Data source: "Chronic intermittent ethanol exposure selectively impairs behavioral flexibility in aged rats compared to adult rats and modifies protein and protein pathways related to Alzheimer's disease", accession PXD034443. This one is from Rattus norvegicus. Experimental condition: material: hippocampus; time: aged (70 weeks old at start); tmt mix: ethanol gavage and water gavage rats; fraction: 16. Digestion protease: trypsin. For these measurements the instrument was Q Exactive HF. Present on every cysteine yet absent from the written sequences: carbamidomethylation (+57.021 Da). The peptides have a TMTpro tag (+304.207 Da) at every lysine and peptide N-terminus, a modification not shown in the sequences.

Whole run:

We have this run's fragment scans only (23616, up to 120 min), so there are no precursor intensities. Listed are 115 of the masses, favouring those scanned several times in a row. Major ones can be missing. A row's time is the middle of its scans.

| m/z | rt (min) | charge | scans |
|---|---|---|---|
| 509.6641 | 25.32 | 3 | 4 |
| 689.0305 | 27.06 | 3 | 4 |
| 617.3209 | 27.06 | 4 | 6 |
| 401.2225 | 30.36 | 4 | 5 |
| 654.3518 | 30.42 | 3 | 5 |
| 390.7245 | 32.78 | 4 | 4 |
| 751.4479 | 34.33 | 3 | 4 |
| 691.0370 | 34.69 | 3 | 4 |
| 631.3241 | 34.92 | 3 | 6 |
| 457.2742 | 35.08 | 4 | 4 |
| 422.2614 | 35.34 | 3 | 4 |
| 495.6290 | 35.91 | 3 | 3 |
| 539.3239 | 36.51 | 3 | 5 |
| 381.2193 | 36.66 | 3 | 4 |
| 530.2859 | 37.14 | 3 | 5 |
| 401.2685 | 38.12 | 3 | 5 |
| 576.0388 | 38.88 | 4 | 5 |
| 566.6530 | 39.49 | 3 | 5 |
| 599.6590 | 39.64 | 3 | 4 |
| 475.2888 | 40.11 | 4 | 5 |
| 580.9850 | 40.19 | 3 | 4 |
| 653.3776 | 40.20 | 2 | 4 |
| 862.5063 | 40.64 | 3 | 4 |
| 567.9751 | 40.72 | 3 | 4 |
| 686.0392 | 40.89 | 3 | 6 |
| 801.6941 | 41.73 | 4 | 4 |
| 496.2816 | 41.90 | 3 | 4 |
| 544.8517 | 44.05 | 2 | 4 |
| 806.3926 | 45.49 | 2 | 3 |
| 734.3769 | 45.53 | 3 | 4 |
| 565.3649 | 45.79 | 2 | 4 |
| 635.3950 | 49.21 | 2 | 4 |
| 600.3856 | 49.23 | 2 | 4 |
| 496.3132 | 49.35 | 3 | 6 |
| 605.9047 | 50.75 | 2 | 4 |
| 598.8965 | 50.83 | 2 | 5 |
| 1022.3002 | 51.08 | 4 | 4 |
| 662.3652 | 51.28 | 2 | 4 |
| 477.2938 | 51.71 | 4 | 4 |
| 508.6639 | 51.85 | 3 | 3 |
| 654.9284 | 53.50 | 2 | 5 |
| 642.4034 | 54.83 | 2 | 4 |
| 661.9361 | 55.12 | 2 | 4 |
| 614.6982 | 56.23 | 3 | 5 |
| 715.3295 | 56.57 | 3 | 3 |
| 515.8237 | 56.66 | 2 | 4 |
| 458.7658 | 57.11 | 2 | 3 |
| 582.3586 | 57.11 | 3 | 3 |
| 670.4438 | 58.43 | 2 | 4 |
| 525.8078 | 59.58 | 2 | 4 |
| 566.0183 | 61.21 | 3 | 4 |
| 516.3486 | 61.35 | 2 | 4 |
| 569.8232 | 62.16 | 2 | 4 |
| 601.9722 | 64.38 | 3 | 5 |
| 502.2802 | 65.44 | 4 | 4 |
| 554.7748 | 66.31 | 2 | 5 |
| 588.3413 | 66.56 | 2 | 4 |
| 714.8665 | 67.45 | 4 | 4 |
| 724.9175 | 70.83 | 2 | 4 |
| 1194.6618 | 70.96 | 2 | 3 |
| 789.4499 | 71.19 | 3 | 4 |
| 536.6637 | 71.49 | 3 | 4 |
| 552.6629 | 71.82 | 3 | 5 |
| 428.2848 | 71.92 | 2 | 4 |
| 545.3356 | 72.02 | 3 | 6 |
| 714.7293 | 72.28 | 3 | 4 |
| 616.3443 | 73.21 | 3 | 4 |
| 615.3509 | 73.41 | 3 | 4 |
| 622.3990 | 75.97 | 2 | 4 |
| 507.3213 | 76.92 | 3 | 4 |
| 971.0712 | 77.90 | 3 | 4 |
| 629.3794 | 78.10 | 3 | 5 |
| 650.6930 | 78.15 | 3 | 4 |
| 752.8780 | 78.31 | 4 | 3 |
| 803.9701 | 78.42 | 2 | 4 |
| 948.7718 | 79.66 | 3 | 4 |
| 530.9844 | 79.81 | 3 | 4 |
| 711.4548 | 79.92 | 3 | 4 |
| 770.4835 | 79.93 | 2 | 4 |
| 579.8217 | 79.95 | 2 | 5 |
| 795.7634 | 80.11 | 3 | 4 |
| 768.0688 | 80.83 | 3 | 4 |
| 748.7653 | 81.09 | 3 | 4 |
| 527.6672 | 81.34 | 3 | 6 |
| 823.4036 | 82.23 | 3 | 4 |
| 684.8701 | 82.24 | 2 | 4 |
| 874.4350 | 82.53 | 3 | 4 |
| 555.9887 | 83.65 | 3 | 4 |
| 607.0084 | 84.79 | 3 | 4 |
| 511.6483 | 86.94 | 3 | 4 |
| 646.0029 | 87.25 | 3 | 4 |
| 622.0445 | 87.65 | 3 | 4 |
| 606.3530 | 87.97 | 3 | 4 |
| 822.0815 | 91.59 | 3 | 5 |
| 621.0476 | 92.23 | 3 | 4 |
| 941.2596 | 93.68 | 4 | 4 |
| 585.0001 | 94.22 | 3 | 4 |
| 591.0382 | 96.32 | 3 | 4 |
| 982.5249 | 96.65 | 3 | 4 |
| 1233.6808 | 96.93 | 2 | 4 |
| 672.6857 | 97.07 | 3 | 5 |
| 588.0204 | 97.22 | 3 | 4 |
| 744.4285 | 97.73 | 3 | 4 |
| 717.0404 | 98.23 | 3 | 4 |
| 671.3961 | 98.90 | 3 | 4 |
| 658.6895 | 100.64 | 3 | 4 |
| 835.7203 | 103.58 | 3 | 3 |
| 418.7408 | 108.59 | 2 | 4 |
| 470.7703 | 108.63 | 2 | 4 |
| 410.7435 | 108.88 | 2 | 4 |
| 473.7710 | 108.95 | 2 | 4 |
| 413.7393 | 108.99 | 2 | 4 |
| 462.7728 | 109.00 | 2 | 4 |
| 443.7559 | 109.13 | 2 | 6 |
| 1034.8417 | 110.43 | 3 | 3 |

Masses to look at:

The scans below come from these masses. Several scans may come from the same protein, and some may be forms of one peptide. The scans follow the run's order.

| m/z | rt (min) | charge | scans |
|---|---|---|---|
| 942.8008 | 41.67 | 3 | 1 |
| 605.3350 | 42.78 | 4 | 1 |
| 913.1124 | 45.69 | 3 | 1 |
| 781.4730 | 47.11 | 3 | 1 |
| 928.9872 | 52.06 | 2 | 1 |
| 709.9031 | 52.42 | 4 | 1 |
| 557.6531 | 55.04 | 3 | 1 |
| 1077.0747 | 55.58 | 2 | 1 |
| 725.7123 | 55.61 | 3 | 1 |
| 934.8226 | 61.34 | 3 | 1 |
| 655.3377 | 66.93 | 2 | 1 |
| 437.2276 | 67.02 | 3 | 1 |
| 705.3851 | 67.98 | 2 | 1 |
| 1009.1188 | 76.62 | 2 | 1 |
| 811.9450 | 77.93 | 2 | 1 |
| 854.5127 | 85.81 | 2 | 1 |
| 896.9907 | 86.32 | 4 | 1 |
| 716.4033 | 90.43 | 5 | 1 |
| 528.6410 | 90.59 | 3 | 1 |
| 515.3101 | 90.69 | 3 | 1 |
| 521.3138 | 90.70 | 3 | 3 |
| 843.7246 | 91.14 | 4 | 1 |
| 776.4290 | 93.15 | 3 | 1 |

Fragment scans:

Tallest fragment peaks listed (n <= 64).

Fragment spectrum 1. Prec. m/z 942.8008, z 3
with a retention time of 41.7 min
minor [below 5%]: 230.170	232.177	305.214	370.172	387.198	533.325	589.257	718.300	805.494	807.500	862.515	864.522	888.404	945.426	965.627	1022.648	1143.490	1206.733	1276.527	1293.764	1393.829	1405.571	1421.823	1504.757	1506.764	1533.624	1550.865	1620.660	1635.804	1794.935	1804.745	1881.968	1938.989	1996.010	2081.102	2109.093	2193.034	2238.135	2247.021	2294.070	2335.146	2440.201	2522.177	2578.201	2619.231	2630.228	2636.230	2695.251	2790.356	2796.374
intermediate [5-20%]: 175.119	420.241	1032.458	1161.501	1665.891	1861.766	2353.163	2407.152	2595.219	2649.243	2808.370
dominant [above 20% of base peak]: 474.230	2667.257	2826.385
Marked peaks: 175.12 [y1+ +R] | 387.20 [y3+ +PD] | 474.23 [y4+ +S] | 589.26 [y5+ +D] | 718.30 [y6+ +E] | 888.40 [y8+ +GI] | 945.43 [y9+ +G] | 1032.46 [y10+ +S] | 1161.50 [y11+ +E] | 1276.53 [y12+ +D] | 1405.57 [y13+ +E] | 1533.62 [y14+ +Q] | 1620.66 [y15+ +S] | 1804.75 [y17+ +PS] | 1861.77 [y18+ +G] | 2294.07 [y19+ +K] | 2407.15 [y20+ +L] | 420.24 [b1+ +D] | 533.33 [b2+ +L] | 965.63 [b3+ +K] | 1022.65 [b4+ +G] | 1206.73 [b6+ +PS] | 1293.76 [b7+ +S] | 1421.82 [b8+ +Q] | 1550.87 [b9+ +E] | 1665.89 [b10+ +D] | 1794.94 [b11+ +E] | 1881.97 [b12+ +S] | 1938.99 [b13+ +G] | 1996.01 [b14+ +G] | 2109.09 [b15+ +I] | 2238.14 [b16+ +E] | 2353.16 [b17+ +D] | 2440.20 [b18+ +S] | 370.17 [y3-NH3+] | 1143.49 [y11-H2O+] | 2335.15 [b17-H2O+] | 1393.83 [a8+] | 2081.10 [a15+] | 2826.39 [parent+] | 305.21 [intact tag]
Peptide matches:
1) DLKGPSSQEDESGGIEDSPDR (high, 99%)

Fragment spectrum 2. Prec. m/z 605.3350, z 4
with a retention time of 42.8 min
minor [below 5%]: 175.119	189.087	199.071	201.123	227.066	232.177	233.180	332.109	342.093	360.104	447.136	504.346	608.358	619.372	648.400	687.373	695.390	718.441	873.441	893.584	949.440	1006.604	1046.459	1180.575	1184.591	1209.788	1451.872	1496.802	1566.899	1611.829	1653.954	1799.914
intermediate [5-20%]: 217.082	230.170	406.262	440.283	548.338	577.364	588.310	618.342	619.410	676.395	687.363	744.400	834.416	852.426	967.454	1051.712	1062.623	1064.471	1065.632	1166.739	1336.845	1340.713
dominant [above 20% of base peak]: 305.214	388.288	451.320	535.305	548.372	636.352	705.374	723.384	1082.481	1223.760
Marked peaks: 451.32 [y1+ +K] | 548.37 [y2+ +P] | 619.41 [y3+ +A] | 1051.71 [y4+ +K] | 1166.74 [y5+ +D] | 1223.76 [y6+ +G] | 1336.85 [y7+ +L] | 1451.87 [y8+ +D] | 1566.90 [y9+ +D] | 406.26 [b1+ +T] | 535.31 [b2+ +E] | 636.35 [b3+ +T] | 723.38 [b4+ +S] | 852.43 [b5+ +E] | 967.45 [b6+ +D] | 1082.48 [b7+ +D] | 1799.91 [b11+] | 618.34 [b3-H2O+] | 705.37 [b4-H2O+] | 834.42 [b5-H2O+] | 949.44 [b6-H2O+] | 1064.47 [b7-H2O+] | 608.36 [a3+] | 695.39 [a4+] | 189.09 [internal-TS] | 199.07 [internal-SE-H2O] | 217.08 [internal-SE] | 332.11 [internal-SED] | 342.09 [internal-EDD-H2O] | 360.10 [internal-EDD] | 447.14 [internal-SEDD] | 504.35 [internal-KA] | 548.34 [internal-DK] | 619.37 [internal-DKA] | 676.40 [internal-GDKA] | 718.44 [internal-LGDK] | 305.21 [intact tag]
Peptide matches:
1) TETSEDDLGDKAPK (high, 99%)

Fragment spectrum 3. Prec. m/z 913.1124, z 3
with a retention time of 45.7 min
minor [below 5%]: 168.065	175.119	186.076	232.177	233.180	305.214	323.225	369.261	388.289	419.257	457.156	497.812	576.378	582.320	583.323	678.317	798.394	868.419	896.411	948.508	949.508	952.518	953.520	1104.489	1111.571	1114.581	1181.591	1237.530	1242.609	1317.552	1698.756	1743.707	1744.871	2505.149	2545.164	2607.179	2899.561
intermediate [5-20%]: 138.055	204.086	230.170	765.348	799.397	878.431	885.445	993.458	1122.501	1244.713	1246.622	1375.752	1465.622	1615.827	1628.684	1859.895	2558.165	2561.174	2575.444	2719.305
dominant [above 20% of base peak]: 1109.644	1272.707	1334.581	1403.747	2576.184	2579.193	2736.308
Marked peaks: 175.12 [y1+ +R] | 678.32 [y7+] | 765.35 [y8+ +S] | 878.43 [y9+ +L] | 993.46 [y10+ +D] | 1122.50 [y11+ +E] | 1237.53 [y12+ +D] | 1334.58 [y13+ +P] | 1465.62 [y14+ +M] | 1628.68 [y15+ +Y] | 1743.71 [y16+ +D] | 369.26 [b1++ +K] | 497.81 [b3++ +QE] | 1109.64 [b4+ +D] | 1272.71 [b5+ +Y] | 1403.75 [b6+ +M] | 1615.83 [b8+ +PD] | 1744.87 [b9+ +E] | 1859.90 [b10+ +D] | 1104.49 [y11-H2O+] | 1317.55 [y13-NH3+] | 1244.71 [a5+] | 1375.75 [a6+] | 457.16 [internal-PDED] | 305.21 [intact tag]
Peptide matches:
1) KQEDYMPDEDLSGANSSSR (high, 99%)

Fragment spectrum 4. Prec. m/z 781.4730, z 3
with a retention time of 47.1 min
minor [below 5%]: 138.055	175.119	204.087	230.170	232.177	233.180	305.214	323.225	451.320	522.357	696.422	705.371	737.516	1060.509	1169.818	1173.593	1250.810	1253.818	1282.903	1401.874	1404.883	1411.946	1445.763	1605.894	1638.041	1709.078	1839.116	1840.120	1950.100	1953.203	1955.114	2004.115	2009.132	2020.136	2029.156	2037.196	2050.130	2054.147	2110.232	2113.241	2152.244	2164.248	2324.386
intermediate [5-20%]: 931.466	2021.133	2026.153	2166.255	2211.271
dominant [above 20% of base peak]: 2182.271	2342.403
Marked peaks: 175.12 [y1+ +R] | 705.37 [y6+] | 931.47 [y8+ +PE] | 1060.51 [y9+ +E] | 1173.59 [y10+ +I] | 1605.89 [y11+ +K] | 737.52 [b1+ +K] | 1169.82 [b2+ +K] | 1282.90 [b3+ +I] | 1411.95 [b4+ +E] | 1638.04 [b6+ +PE] | 1709.08 [b7+ +A] | 1840.12 [b8+ +M] | 1953.20 [b9+ +L] | 2342.40 [parent+] | 305.21 [intact tag]
Peptide matches:
1) KKIEPEAMLQSR (high, 99%)

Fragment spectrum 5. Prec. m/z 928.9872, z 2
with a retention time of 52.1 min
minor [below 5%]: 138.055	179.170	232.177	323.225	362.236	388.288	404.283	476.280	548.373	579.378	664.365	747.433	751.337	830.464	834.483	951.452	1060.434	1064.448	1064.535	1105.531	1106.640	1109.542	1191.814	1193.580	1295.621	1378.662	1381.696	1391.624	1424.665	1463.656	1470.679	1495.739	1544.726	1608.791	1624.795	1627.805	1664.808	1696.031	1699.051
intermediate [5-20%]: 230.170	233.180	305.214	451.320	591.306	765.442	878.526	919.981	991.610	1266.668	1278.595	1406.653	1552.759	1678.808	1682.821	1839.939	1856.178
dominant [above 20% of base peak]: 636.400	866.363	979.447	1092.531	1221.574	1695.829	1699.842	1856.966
Marked peaks: 451.32 [y1+ +K] | 579.38 [y2+ +Q] | 636.40 [y3+ +G] | 765.44 [y4+ +E] | 878.53 [y5+ +L] | 991.61 [y6+ +L] | 1106.64 [y7+ +D] | 1266.67 [y8+ +C] | 1381.70 [y9+ +D] | 1495.74 [y10+ +N] | 362.24 [b1+ +G] | 476.28 [b2+ +N] | 591.31 [b3+ +D] | 751.34 [b4+ +C] | 866.36 [b5+ +D] | 979.45 [b6+ +L] | 1092.53 [b7+ +L] | 1221.57 [b8+ +E] | 1278.60 [b9+ +G] | 1406.65 [b10+ +Q] | 747.43 [y4-H2O+] | 951.45 [a6+] | 1064.54 [a7+] | 1193.58 [a8+] | 1378.66 [a10+] | 919.98 [parent-H2O++] | 1856.97 [parent+] | 305.21 [intact tag]
Peptide matches:
1) GNDCDLLEGQK (high, 99%)

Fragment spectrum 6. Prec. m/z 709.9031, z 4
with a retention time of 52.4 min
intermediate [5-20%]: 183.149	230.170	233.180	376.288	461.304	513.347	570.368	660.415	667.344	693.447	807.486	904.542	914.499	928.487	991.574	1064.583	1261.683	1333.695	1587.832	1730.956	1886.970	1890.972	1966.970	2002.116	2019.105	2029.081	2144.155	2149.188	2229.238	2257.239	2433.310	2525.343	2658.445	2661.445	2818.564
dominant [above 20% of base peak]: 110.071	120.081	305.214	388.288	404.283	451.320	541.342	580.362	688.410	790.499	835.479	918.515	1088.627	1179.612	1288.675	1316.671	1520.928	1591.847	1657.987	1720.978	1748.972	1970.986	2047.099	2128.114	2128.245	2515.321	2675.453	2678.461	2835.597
Marked peaks: 451.32 [y1+ +K] | 580.36 [y2+ +E] | 693.45 [y3+ +L] | 790.50 [y4+ +P] | 904.54 [y5+ +N] | 991.57 [y6+ +S] | 1088.63 [y7+ +P] | 1520.93 [y8+ +K] | 1657.99 [y9+ +H] | 2002.12 [y12+ +TQD] | 2149.19 [y13+ +F] | 2433.31 [y15+ +HF] | 404.28 [b1+ +V] | 541.34 [b2+ +H] | 688.41 [b3+ +F] | 835.48 [b4+ +F] | 1064.58 [b6+ +TQ] | 1179.61 [b7+ +D] | 1316.67 [b8+ +H] | 1748.97 [b9+ +K] | 2047.10 [b12+ +PSN] | 2144.16 [b13+ +P] | 2257.24 [b14+ +L] | 918.52 [b5-H2O+] | 1730.96 [b9-H2O+] | 2029.08 [b12-H2O+] | 376.29 [a1+] | 513.35 [a2+] | 660.42 [a3+] | 807.49 [a4+] | 1288.68 [a8+] | 1720.98 [a9+] | 2019.11 [a12+] | 2229.24 [a14+] | 570.37 [internal-HK] | 110.07 [Imm-H] | 120.08 [Imm-F] | 305.21 [intact tag]
Peptide matches:
1) VHFFTQDHKPSNPLEK (high, 99%)

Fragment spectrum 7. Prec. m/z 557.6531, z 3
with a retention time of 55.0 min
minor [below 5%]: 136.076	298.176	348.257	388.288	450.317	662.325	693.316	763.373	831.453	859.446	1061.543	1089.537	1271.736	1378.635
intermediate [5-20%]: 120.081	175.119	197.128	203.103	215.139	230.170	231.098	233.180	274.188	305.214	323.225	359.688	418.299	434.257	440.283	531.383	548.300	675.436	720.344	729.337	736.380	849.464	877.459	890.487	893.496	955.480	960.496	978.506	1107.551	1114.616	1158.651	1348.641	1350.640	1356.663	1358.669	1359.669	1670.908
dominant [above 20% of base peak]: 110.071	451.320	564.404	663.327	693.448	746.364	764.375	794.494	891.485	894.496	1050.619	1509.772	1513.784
Marked peaks: 451.32 [y1+ +K] | 564.40 [y2+ +I] | 693.45 [y3+ +E] | 794.49 [y4+ +T] | 434.26 [b1+ +E] | 548.30 [b2+ +N] | 663.33 [b3+ +D] | 764.38 [b4+ +T] | 877.46 [b5+ +L] | 978.51 [b6+ +T] | 1107.55 [b7+ +E] | 675.44 [y3-H2O+] | 746.36 [b4-H2O+] | 859.45 [b5-H2O+] | 960.50 [b6-H2O+] | 1089.54 [b7-H2O+] | 736.38 [a4+] | 849.46 [a5+] | 197.13 [internal-TL-H2O] | 203.10 [internal-TE-CO] | 215.14 [internal-TL] | 231.10 [internal-TE] | 305.21 [intact tag]
Peptide matches:
1) ENDTLTEIK (high, 99%)

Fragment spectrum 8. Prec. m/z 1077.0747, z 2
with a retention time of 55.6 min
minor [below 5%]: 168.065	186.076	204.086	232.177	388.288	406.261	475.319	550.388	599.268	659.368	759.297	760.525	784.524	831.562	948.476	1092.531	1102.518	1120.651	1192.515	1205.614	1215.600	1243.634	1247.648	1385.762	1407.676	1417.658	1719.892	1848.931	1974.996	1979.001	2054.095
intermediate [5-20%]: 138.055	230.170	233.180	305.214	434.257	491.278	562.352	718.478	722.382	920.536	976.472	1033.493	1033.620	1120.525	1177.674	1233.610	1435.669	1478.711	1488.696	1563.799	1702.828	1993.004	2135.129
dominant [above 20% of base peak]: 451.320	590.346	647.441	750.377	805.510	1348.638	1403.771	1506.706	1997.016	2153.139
Marked peaks: 451.32 [y1+ +K] | 550.39 [y2+ +V] | 647.44 [y3+ +P] | 718.48 [y4+ +A] | 805.51 [y5+ +S] | 920.54 [y6+ +D] | 1033.62 [y7+ +I] | 1120.65 [y8+ +S] | 1177.67 [y9+ +G] | 1403.77 [y11+ +PE] | 1563.80 [y12+ +C] | 1719.89 [y14+ +GV] | 434.26 [b1+ +E] | 491.28 [b2+ +G] | 590.35 [b3+ +V] | 750.38 [b4+ +C] | 976.47 [b6+ +PE] | 1033.49 [b7+ +G] | 1120.53 [b8+ +S] | 1233.61 [b9+ +I] | 1348.64 [b10+ +D] | 1435.67 [b11+ +S] | 1506.71 [b12+ +A] | 1702.83 [b14+ +PV] | 1385.76 [y11-H2O+] | 1102.52 [b8-H2O+] | 1215.60 [b9-H2O+] | 1417.66 [b11-H2O+] | 1488.70 [b12-H2O+] | 406.26 [a1+] | 562.35 [a3+] | 722.38 [a4+] | 948.48 [a6+] | 1092.53 [a8+] | 1205.61 [a9+] | 1407.68 [a11+] | 1478.71 [a12+] | 2153.14 [parent+] | 599.27 [internal-PEGSID] | 305.21 [intact tag]
Peptide matches:
1) EGVCPEGSIDSAPVK (high, 99%)

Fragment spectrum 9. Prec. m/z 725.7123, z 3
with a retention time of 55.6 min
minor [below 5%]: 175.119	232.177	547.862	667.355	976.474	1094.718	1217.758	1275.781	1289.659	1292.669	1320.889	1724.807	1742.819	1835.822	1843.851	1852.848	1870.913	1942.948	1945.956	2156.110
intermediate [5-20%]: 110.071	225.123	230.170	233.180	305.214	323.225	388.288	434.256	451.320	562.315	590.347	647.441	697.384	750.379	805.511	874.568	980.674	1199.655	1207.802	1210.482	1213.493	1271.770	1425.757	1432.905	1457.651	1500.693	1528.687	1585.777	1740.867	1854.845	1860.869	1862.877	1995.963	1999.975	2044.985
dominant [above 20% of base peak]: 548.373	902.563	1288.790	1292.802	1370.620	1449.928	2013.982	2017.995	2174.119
Marked peaks: 451.32 [y1+ +K] | 647.44 [y3+ +PV] | 805.51 [y5+ +SA] | 1199.66 [y9+] | 1425.76 [y11+ +PE] | 1585.78 [y12+ +C] | 434.26 [b1+ +E] | 590.35 [b3+ +GV] | 750.38 [b4+ +C] | 976.47 [b6+ +PE] | 1370.62 [b10+] | 1457.65 [b11+ +S] | 1528.69 [b12+ +A] | 1724.81 [b14+ +PV] | 1500.69 [a12+] | 305.21 [intact tag]
Peptide matches:
1) EGVCPEGSIDSAPVK with a sodium ion in place of a proton (+21.982 Da) (unlocalised) (very low, 35%)
2) another sequence or form (medium, 65%)

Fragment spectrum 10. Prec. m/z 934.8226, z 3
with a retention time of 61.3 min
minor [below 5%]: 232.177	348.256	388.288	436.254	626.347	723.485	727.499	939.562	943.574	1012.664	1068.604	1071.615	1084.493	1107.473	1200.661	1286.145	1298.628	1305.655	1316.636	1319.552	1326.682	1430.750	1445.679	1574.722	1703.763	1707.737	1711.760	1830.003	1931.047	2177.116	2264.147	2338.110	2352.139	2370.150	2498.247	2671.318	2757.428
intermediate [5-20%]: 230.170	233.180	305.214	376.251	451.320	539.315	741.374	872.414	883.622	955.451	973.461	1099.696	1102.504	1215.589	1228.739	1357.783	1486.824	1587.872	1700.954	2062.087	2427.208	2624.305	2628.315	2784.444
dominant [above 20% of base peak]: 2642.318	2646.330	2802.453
Marked peaks: 451.32 [y1+ +K] | 883.62 [y2+ +K] | 1012.66 [y3+ +E] | 1099.70 [y4+ +S] | 1228.74 [y5+ +E] | 1357.78 [y6+ +E] | 1486.82 [y7+ +E] | 1587.87 [y8+ +T] | 1700.95 [y9+ +L] | 1830.00 [y10+ +E] | 1931.05 [y11+ +T] | 2062.09 [y12+ +M] | 2177.12 [y13+ +D] | 2264.15 [y14+ +S] | 2427.21 [y15+ +Y] | 376.25 [b1+ +A] | 539.32 [b2+ +Y] | 626.35 [b3+ +S] | 741.37 [b4+ +D] | 872.41 [b5+ +M] | 973.46 [b6+ +T] | 1102.50 [b7+ +E] | 1215.59 [b8+ +L] | 1316.64 [b9+ +T] | 1445.68 [b10+ +E] | 1574.72 [b11+ +E] | 1703.76 [b12+ +E] | 2352.14 [b15+ +SEK] | 955.45 [b6-H2O+] | 1084.49 [b7-H2O+] | 1298.63 [b9-H2O+] | 348.26 [a1+] | 2802.45 [parent+] | 305.21 [intact tag]
Peptide matches:
1) AYSDMTELTEEESEKK (high, 99%)

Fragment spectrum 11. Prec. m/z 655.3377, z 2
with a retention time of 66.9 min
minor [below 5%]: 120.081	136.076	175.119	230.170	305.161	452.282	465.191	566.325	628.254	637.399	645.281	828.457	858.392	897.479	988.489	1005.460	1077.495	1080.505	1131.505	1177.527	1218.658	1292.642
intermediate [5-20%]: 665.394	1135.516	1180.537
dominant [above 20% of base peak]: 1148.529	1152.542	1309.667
Marked peaks: 175.12 [y1+ +R] | 645.28 [y4+ +YCF] | 858.39 [y6+ +NV] | 452.28 [b1+ +F] | 566.33 [b2+ +N] | 665.39 [b3+ +V] | 828.46 [b4+ +Y] | 988.49 [b5+ +C] | 305.16 [y2-NH3+] | 465.19 [y3-NH3+] | 628.25 [y4-NH3+] | 637.40 [a3+] | 1309.67 [parent+] | 120.08 [Imm-F] | 136.08 [Imm-Y]
Peptide matches:
1) FNVYCFR (fairly high, 90%)

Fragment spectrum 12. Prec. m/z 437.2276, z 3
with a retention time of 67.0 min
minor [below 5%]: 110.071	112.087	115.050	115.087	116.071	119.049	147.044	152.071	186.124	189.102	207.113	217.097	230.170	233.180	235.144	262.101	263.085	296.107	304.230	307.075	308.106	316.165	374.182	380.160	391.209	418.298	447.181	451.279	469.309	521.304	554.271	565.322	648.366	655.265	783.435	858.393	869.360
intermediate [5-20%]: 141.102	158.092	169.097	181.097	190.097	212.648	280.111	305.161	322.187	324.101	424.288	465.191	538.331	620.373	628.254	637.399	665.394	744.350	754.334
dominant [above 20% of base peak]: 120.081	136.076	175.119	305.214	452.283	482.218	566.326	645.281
The same neutral mass as scan 11, in a different charge state and at about the same time. Recurring here: scan 11's b1+, b2+, b3+, y1+, y4+ and y6+.
Marked peaks: 175.12 [y1+ +R] | 322.19 [y2+ +F] | 482.22 [y3+ +C] | 645.28 [y4+ +Y] | 744.35 [y5+ +V] | 858.39 [y6+ +N] | 452.28 [b1+ +F] | 566.33 [b2+ +N] | 665.39 [b3+ +V] | 158.09 [y1-NH3+] | 305.16 [y2-NH3+] | 465.19 [y3-NH3+] | 628.25 [y4-NH3+] | 648.37 [b3-NH3+] | 424.29 [a1+] | 538.33 [a2+] | 637.40 [a3+] | 280.11 [internal-CF-CO] | 296.11 [internal-YC-CO] | 308.11 [internal-CF] | 324.10 [internal-YC] | 112.09 [Imm-R-NH3] | 120.08 [Imm-F] | 136.08 [Imm-Y] | 305.21 [intact tag]
Peptide matches:
1) FNVYCFR (high, 99%)

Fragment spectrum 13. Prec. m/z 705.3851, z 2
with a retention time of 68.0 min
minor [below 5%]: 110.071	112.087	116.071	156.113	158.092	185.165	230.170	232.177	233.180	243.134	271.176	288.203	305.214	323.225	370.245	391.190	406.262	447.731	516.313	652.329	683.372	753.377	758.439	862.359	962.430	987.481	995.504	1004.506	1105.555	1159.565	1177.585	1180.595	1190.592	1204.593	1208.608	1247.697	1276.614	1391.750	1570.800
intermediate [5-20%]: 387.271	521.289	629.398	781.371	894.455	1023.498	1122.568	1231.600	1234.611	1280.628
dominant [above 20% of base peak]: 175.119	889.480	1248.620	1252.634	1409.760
Marked peaks: 175.12 [y1+ +R] | 288.20 [y2+ +L] | 387.27 [y3+ +V] | 516.31 [y4+ +E] | 629.40 [y5+ +L] | 758.44 [y6+ +E] | 889.48 [y7+ +M] | 1004.51 [y8+ +D] | 406.26 [b1+ +T] | 521.29 [b2+ +D] | 652.33 [b3+ +M] | 781.37 [b4+ +E] | 894.46 [b5+ +L] | 1023.50 [b6+ +E] | 1122.57 [b7+ +V] | 158.09 [y1-NH3+] | 271.18 [y2-NH3+] | 370.25 [y3-NH3+] | 987.48 [y8-NH3+] | 753.38 [a4+] | 995.50 [a6+] | 1409.76 [parent+] | 112.09 [Imm-R-NH3] | 305.21 [intact tag]
Peptide matches:
1) TDMELEVLR (high, 99%)

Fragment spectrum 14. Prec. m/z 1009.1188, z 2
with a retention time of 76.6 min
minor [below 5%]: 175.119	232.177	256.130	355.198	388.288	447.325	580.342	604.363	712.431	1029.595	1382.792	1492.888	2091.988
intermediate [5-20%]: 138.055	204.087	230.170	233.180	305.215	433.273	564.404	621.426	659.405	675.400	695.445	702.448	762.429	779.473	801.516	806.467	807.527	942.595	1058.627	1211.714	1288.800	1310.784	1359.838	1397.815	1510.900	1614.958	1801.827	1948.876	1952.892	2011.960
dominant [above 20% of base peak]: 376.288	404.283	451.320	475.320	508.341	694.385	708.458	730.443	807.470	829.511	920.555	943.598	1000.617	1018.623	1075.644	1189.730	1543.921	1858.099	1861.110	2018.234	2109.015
Marked peaks: 451.32 [y1+ +K] | 508.34 [y2+ +G] | 621.43 [y3+ +I] | 708.46 [y4+ +S] | 807.53 [y5+ +V] | 1018.62 [y7+ +PN] | 1075.64 [y8+ +G] | 404.28 [b1+ +V] | 475.32 [b2+ +A] | 659.41 [b4+ +PS] | 730.44 [b5+ +A] | 829.51 [b6+ +V] | 942.60 [b7+ +L] | 712.43 [b5-H2O+] | 376.29 [a1+] | 447.33 [a2+] | 702.45 [a5+] | 801.52 [a6+] | 256.13 [internal-APS] | 355.20 [internal-PSAV] | 305.22 [intact tag]
Peptide matches:
1) VAPSAVLGPNVSIGK (high, 99%)

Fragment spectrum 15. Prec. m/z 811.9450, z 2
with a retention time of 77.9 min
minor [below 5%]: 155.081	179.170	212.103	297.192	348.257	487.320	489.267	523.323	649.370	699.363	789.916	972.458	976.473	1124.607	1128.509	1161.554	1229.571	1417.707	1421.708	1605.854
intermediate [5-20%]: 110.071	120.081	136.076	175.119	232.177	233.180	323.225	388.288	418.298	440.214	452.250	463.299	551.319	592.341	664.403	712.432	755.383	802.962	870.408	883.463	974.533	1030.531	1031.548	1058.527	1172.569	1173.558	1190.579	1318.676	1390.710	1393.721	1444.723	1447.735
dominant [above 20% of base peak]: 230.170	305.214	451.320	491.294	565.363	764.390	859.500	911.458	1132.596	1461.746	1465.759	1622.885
Marked peaks: 451.32 [y1+ +K] | 565.36 [y2+ +N] | 712.43 [y3+ +F] | 859.50 [y4+ +F] | 974.53 [y5+ +D] | 1031.55 [y6+ +G] | 1132.60 [y7+ +T] | 491.29 [b1+ +W] | 592.34 [b2+ +T] | 649.37 [b3+ +G] | 764.39 [b4+ +D] | 911.46 [b5+ +F] | 1058.53 [b6+ +F] | 1172.57 [b7+ +N] | 463.30 [a1+] | 883.46 [a5+] | 1030.53 [a6+] | 1622.89 [parent+] | 120.08 [Imm-F] | 305.21 [intact tag]
Peptide matches:
1) WTGDFFNK (high, 99%)

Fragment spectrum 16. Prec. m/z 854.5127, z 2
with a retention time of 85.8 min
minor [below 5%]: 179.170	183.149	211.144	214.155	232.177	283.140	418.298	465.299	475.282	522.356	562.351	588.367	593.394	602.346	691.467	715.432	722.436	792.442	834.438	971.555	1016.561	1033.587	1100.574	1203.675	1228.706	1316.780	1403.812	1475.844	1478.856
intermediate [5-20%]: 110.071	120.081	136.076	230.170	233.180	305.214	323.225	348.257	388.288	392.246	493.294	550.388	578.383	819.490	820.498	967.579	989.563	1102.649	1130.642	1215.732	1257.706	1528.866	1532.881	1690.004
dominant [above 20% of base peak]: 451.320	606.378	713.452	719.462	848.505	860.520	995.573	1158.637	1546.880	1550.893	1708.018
Marked peaks: 451.32 [y1+ +K] | 550.39 [y2+ +V] | 713.45 [y3+ +Y] | 860.52 [y4+ +F] | 989.56 [y5+ +E] | 1102.65 [y6+ +L] | 1215.73 [y7+ +L] | 1316.78 [y8+ +T] | 392.25 [b1+ +S] | 493.29 [b2+ +T] | 606.38 [b3+ +L] | 719.46 [b4+ +L] | 848.51 [b5+ +E] | 995.57 [b6+ +F] | 1158.64 [b7+ +Y] | 1257.71 [b8+ +V] | 971.56 [y5-H2O+] | 475.28 [b2-H2O+] | 588.37 [b3-H2O+] | 465.30 [a2+] | 578.38 [a3+] | 691.47 [a4+] | 967.58 [a6+] | 1130.64 [a7+] | 1708.02 [parent+] | 120.08 [Imm-F] | 136.08 [Imm-Y] | 305.21 [intact tag]
Peptide matches:
1) STLLEFYVK (high, 99%)

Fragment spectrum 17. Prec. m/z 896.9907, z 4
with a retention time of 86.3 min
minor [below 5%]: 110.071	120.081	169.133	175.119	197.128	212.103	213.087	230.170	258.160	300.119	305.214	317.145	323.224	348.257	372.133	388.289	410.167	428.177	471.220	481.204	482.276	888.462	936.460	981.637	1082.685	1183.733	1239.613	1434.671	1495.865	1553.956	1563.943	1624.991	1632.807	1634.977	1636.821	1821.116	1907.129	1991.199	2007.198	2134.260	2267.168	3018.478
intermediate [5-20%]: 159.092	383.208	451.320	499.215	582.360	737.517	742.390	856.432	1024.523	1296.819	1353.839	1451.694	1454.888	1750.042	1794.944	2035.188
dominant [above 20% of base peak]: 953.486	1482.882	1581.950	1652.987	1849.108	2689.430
Marked peaks: 451.32 [y1+ +K] | 582.36 [y2+ +M] | 742.39 [y3+ +C] | 856.43 [y4+ +N] | 953.49 [y5+ +P] | 1024.52 [y6+ +A] | 1239.61 [y8+ +SQ] | 1451.69 [y10+ +PD] | 737.52 [b1+ +K] | 981.64 [b3+ +PF] | 1082.69 [b4+ +T] | 1183.73 [b5+ +T] | 1296.82 [b6+ +L] | 1353.84 [b7+ +G] | 1482.88 [b8+ +E] | 1581.95 [b9+ +V] | 1652.99 [b10+ +A] | 1750.04 [b11+ +P] | 1849.11 [b12+ +V] | 2035.19 [b13+ +W] | 2134.26 [b14+ +V] | 936.46 [y5-NH3+] | 1434.67 [y10-NH3+] | 1563.94 [b9-H2O+] | 1634.98 [b10-H2O+] | 1454.89 [a8+] | 1553.96 [a9+] | 1624.99 [a10+] | 1821.12 [a12+] | 2007.20 [a13+] | 169.13 [internal-PV-CO] | 197.13 [internal-PV] | 212.10 [internal-PN] | 213.09 [internal-PD] | 300.12 [internal-PDS] | 372.13 [internal-PNC] | 383.21 [internal-PVW] | 428.18 [internal-PDSQ] | 482.28 [internal-PVWV] | 499.22 [internal-PDSQA] | 120.08 [Imm-F] | 159.09 [Imm-W] | 305.21 [intact tag]
Peptide matches:
1) KPFTTLGEVAPVWVPDSQAPNCMK (high, 99%)

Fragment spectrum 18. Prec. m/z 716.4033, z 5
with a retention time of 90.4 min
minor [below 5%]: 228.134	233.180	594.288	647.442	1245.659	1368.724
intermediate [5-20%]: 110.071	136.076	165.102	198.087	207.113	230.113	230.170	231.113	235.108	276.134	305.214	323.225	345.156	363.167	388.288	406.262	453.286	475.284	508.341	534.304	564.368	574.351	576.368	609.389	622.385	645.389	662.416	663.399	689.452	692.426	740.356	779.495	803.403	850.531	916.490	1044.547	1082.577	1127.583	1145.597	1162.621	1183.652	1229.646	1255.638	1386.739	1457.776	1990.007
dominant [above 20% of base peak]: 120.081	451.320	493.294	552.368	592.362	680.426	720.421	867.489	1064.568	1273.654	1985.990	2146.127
Marked peaks: 451.32 [y1+ +K] | 552.37 [y2+ +T] | 680.43 [y3+ +Q] | 779.50 [y4+ +V] | 850.53 [y5+ +A] | 406.26 [b1+ +T] | 493.29 [b2+ +S] | 592.36 [b3+ +V] | 720.42 [b4+ +Q] | 867.49 [b5+ +F] | 1082.58 [b7+ +QS] | 1229.65 [b8+ +F] | 662.42 [y3-H2O+] | 663.40 [y3-NH3+] | 475.28 [b2-H2O+] | 574.35 [b3-H2O+] | 1064.57 [b7-H2O+] | 564.37 [a3+] | 692.43 [a4+] | 207.11 [internal-SF-CO] | 228.13 [internal-VQ] | 230.11 [internal-QT] | 235.11 [internal-SF] | 276.13 [internal-QF] | 345.16 [internal-FQS-H2O] | 363.17 [internal-FQS] | 534.30 [internal-PTVVH] | 110.07 [Imm-H] | 120.08 [Imm-F] | 305.21 [intact tag]
Peptide matches:
1) TSVQFQSFLPTVVHPGDLQTQLAVQTK (fairly high, 90%)

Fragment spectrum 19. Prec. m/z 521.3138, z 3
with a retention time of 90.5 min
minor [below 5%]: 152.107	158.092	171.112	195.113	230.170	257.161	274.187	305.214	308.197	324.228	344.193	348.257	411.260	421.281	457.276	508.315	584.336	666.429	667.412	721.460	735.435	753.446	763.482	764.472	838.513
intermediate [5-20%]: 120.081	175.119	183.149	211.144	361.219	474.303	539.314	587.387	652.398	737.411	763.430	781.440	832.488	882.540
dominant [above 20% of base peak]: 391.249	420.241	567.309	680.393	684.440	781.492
Marked peaks: 175.12 [y1+ +R] | 274.19 [y2+ +V] | 361.22 [y3+ +S] | 474.30 [y4+ +L] | 587.39 [y5+ +L] | 684.44 [y6+ +P] | 781.49 [y7+ +P] | 391.25 [y7++] | 882.54 [y8+ +T] | 420.24 [b1+ +D] | 567.31 [b2+ +F] | 680.39 [b3+ +L] | 781.44 [b4+ +T] | 158.09 [y1-NH3+] | 257.16 [y2-NH3+] | 344.19 [y3-NH3+] | 457.28 [y4-NH3+] | 666.43 [y6-H2O+] | 667.41 [y6-NH3+] | 763.48 [y7-H2O+] | 764.47 [y7-NH3+] | 763.43 [b4-H2O+] | 539.31 [a2+] | 652.40 [a3+] | 753.45 [a4+] | 183.15 [internal-PL-CO] | 195.11 [internal-PP] | 211.14 [internal-PL] | 308.20 [internal-PPL] | 324.23 [internal-PLL] | 411.26 [internal-PLLS] | 421.28 [internal-PPLL] | 508.32 [internal-PPLLS] | 120.08 [Imm-F] | 305.21 [intact tag]
Peptide matches:
1) DFLTPPLLSVR (high, 99%)

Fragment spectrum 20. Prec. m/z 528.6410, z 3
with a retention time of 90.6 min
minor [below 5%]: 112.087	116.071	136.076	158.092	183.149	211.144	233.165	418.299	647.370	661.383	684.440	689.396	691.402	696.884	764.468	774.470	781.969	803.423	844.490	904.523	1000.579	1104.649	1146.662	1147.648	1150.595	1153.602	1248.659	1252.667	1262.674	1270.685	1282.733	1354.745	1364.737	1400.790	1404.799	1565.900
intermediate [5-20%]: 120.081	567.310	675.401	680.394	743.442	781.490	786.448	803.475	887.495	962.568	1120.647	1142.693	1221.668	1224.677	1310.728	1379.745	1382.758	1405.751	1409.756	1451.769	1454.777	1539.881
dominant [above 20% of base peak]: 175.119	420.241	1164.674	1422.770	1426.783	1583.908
Marked peaks: no assignments
Peptide matches: none found

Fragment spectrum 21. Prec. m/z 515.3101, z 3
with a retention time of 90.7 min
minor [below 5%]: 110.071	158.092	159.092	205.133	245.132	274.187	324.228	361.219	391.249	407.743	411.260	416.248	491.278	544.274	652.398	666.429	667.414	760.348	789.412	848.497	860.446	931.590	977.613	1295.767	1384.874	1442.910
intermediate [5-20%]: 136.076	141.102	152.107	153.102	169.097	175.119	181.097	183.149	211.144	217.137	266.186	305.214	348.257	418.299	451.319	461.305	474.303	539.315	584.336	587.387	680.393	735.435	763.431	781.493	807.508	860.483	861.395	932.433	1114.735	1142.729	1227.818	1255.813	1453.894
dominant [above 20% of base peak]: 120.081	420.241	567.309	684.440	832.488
Relative to scan 19, the neutral mass is about 18.01 Da lighter. The peaks in common include scan 19's y1+, y2+, y3+, y4+, y5+, y6+, y7+ and y7++. Shifted by that mass: that scan's b4+ to 763.43.
Marked peaks: 175.12 [y1+ +R] | 274.19 [y2+ +V] | 361.22 [y3+ +S] | 474.30 [y4+ +L] | 587.39 [y5+ +L] | 684.44 [y6+ +P] | 781.49 [y7+ +P] | 391.25 [y7++] | 977.61 [y9+ +LT[Dehydrated]] | 420.24 [b1+ +D] | 567.31 [b2+ +F] | 680.39 [b3+ +L] | 763.43 [b4+ +T[Dehydrated]] | 860.48 [b5+ +P] | 158.09 [y1-NH3+] | 666.43 [y6-H2O+] | 667.41 [y6-NH3+] | 539.32 [a2+] | 652.40 [a3+] | 735.44 [a4+] | 832.49 [a5+] | 153.10 [internal-T[Dehydrated]P-CO] | 181.10 [internal-T[Dehydrated]P] | 183.15 [internal-PL-CO] | 211.14 [internal-PL] | 324.23 [internal-PLL] | 411.26 [internal-PLLS] | 120.08 [Imm-F] | 305.21 [intact tag]
Peptide matches:
1) DFLT[Dehydrated]PPLLSVR (fairly high, 90%)

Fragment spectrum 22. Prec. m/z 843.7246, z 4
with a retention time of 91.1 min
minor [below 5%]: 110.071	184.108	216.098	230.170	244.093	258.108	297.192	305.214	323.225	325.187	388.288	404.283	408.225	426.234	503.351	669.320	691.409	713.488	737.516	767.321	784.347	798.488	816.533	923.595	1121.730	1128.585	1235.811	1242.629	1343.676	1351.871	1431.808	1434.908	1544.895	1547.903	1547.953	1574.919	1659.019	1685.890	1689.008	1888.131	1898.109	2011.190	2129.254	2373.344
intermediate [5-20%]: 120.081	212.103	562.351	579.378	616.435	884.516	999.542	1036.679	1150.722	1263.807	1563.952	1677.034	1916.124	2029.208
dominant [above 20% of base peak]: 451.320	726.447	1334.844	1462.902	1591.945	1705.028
Marked peaks: 451.32 [y1+ +K] | 579.38 [y2+ +Q] | 726.45 [y3+ +F] | 884.52 [y5+ +SA] | 999.54 [y6+ +D] | 1128.59 [y7+ +E] | 1242.63 [y8+ +N] | 1343.68 [y9+ +T] | 737.52 [b1+ +K] | 923.60 [b2+ +W] | 1036.68 [b3+ +L] | 1150.72 [b4+ +N] | 1263.81 [b5+ +L] | 1334.84 [b6+ +A] | 1462.90 [b7+ +Q] | 1591.95 [b8+ +E] | 1705.03 [b9+ +L] | 1916.12 [b11+ +PN] | 2029.21 [b12+ +I] | 2373.34 [b15+ +TNE] | 562.35 [y2-NH3+] | 1574.92 [b8-NH3+] | 1898.11 [b11-H2O+] | 2011.19 [b12-H2O+] | 1235.81 [a5+] | 1434.91 [a7+] | 1563.95 [a8+] | 1677.03 [a9+] | 1888.13 [a11+] | 184.11 [internal-PN-CO] | 212.10 [internal-PN] | 216.10 [internal-TN] | 244.09 [internal-NE] | 258.11 [internal-QE] | 325.19 [internal-LPN] | 426.23 [internal-PNIT] | 669.32 [internal-PNITNE] | 120.08 [Imm-F] | 305.21 [intact tag]
Peptide matches:
1) KWLNLAQELPNITNEDSAFQK (high, 99%)

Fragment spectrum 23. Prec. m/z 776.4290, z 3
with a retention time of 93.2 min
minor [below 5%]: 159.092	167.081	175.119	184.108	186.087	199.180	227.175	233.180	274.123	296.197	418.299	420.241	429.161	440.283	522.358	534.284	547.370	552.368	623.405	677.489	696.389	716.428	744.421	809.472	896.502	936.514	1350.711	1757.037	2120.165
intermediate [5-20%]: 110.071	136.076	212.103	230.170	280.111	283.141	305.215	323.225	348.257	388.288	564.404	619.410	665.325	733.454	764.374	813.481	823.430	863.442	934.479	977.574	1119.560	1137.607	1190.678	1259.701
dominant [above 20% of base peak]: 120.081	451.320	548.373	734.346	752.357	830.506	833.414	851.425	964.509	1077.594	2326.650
Marked peaks: 451.32 [y1+ +K] | 548.37 [y2+ +P] | 619.41 [y3+ +A] | 733.45 [y4+ +N] | 830.51 [y5+ +P] | 977.57 [y6+ +F] | 1137.61 [y7+ +C] | 420.24 [b1+ +D] | 534.28 [b2+ +N] | 665.33 [b3+ +M] | 752.36 [b4+ +S] | 851.43 [b5+ +V] | 964.51 [b6+ +I] | 1077.59 [b7+ +L] | 1190.68 [b8+ +I] | 1350.71 [b9+ +C] | 716.43 [y4-NH3+] | 813.48 [y5-NH3+] | 734.35 [b4-H2O+] | 833.41 [b5-H2O+] | 823.43 [a5+] | 936.51 [a6+] | 184.11 [internal-PN-CO] | 186.09 [internal-NA] | 199.18 [internal-IL-CO] | 212.10 [internal-PN] | 227.18 [internal-IL] | 274.12 [internal-IC] | 283.14 [internal-PNA] | 120.08 [Imm-F] | 305.22 [intact tag]
Peptide matches:
1) DNMSVILICFPNAPK (high, 99%)

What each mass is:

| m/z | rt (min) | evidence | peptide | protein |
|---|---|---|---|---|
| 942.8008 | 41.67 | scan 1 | DLKGPSSQEDESGGIEDSPDR | Epb41l1 |
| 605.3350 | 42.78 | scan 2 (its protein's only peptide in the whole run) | TETSEDDLGDKAPK | Reep2 (rests on one peptide) |
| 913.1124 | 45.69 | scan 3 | KQEDYMPDEDLSGANSSSR | Zfyve9 |
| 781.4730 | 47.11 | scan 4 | KKIEPEAMLQSR | Epb41l1 |
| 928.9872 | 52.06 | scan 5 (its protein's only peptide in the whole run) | GNDCDLLEGQK | Odr4 (rests on one peptide) |
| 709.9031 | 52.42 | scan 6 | VHFFTQDHKPSNPLEK | Ppm1a |
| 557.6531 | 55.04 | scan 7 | ENDTLTEIK | Tmod2 |
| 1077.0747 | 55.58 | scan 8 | EGVCPEGSIDSAPVK | Tf |
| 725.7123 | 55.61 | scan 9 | EGVCPEGSIDSAPVK and a sodium ion in place of a proton (+21.982 Da), position not fixed by the fragments (only a guess) | Tf, if the peptide is right |
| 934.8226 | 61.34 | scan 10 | AYSDMTELTEEESEKK | Rmdn3 |
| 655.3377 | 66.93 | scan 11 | FNVYCFR | Bcan |
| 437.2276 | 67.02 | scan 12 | FNVYCFR | Bcan |
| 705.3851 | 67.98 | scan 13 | TDMELEVLR | Pepd |
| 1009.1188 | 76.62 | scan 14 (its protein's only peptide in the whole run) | VAPSAVLGPNVSIGK | Gmppa (rests on one peptide) |
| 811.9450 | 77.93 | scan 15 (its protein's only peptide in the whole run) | WTGDFFNK | Clcn6 (rests on one peptide) |
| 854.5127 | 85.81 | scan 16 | STLLEFYVK | Gcn1 |
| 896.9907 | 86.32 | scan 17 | KPFTTLGEVAPVWVPDSQAPNCMK | Zfyve9 |
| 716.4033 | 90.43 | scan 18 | TSVQFQSFLPTVVHPGDLQTQLAVQTK | Ap2a1 |
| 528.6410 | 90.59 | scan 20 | not assigned | - |
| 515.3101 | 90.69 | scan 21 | DFLT[Dehydrated]PPLLSVR | Ap2a1 |
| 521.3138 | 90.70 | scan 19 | DFLTPPLLSVR | Ap2a1 |
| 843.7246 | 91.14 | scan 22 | KWLNLAQELPNITNEDSAFQK | Rmdn3 |
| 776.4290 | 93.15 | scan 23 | DNMSVILICFPNAPK | Ppm1a |

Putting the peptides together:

- Scans 1 and 4: 2 peptides of Band 4.1-like protein 1 (Epb41l1, Q9WTP0). These scans cover residues 660-680 and 708-719 of its 879 residues.
- Scans 3 and 17: 2 peptides of Zinc finger FYVE domain-containing protein (Zfyve9, A6JYW0). These scans cover residues 280-298 and 657-680 of its 1398 residues.
- Scans 6 and 23: 2 peptides of Protein phosphatase 1A (Ppm1a, P20650). These scans cover residues 157-172 and 282-296 of its 382 residues.
- Scans 10 and 22: 2 peptides of Regulator of microtubule dynamics protein 3 (Rmdn3, Q66H15). These scans cover residues 284-299 and 440-460 of its 471 residues.
- Scans 18, 19 and 21: 2 peptides of AP-2 complex subunit alpha (Ap2a1, D3ZUY8). These scans cover residues 784-810 and 833-843 of its 977 residues.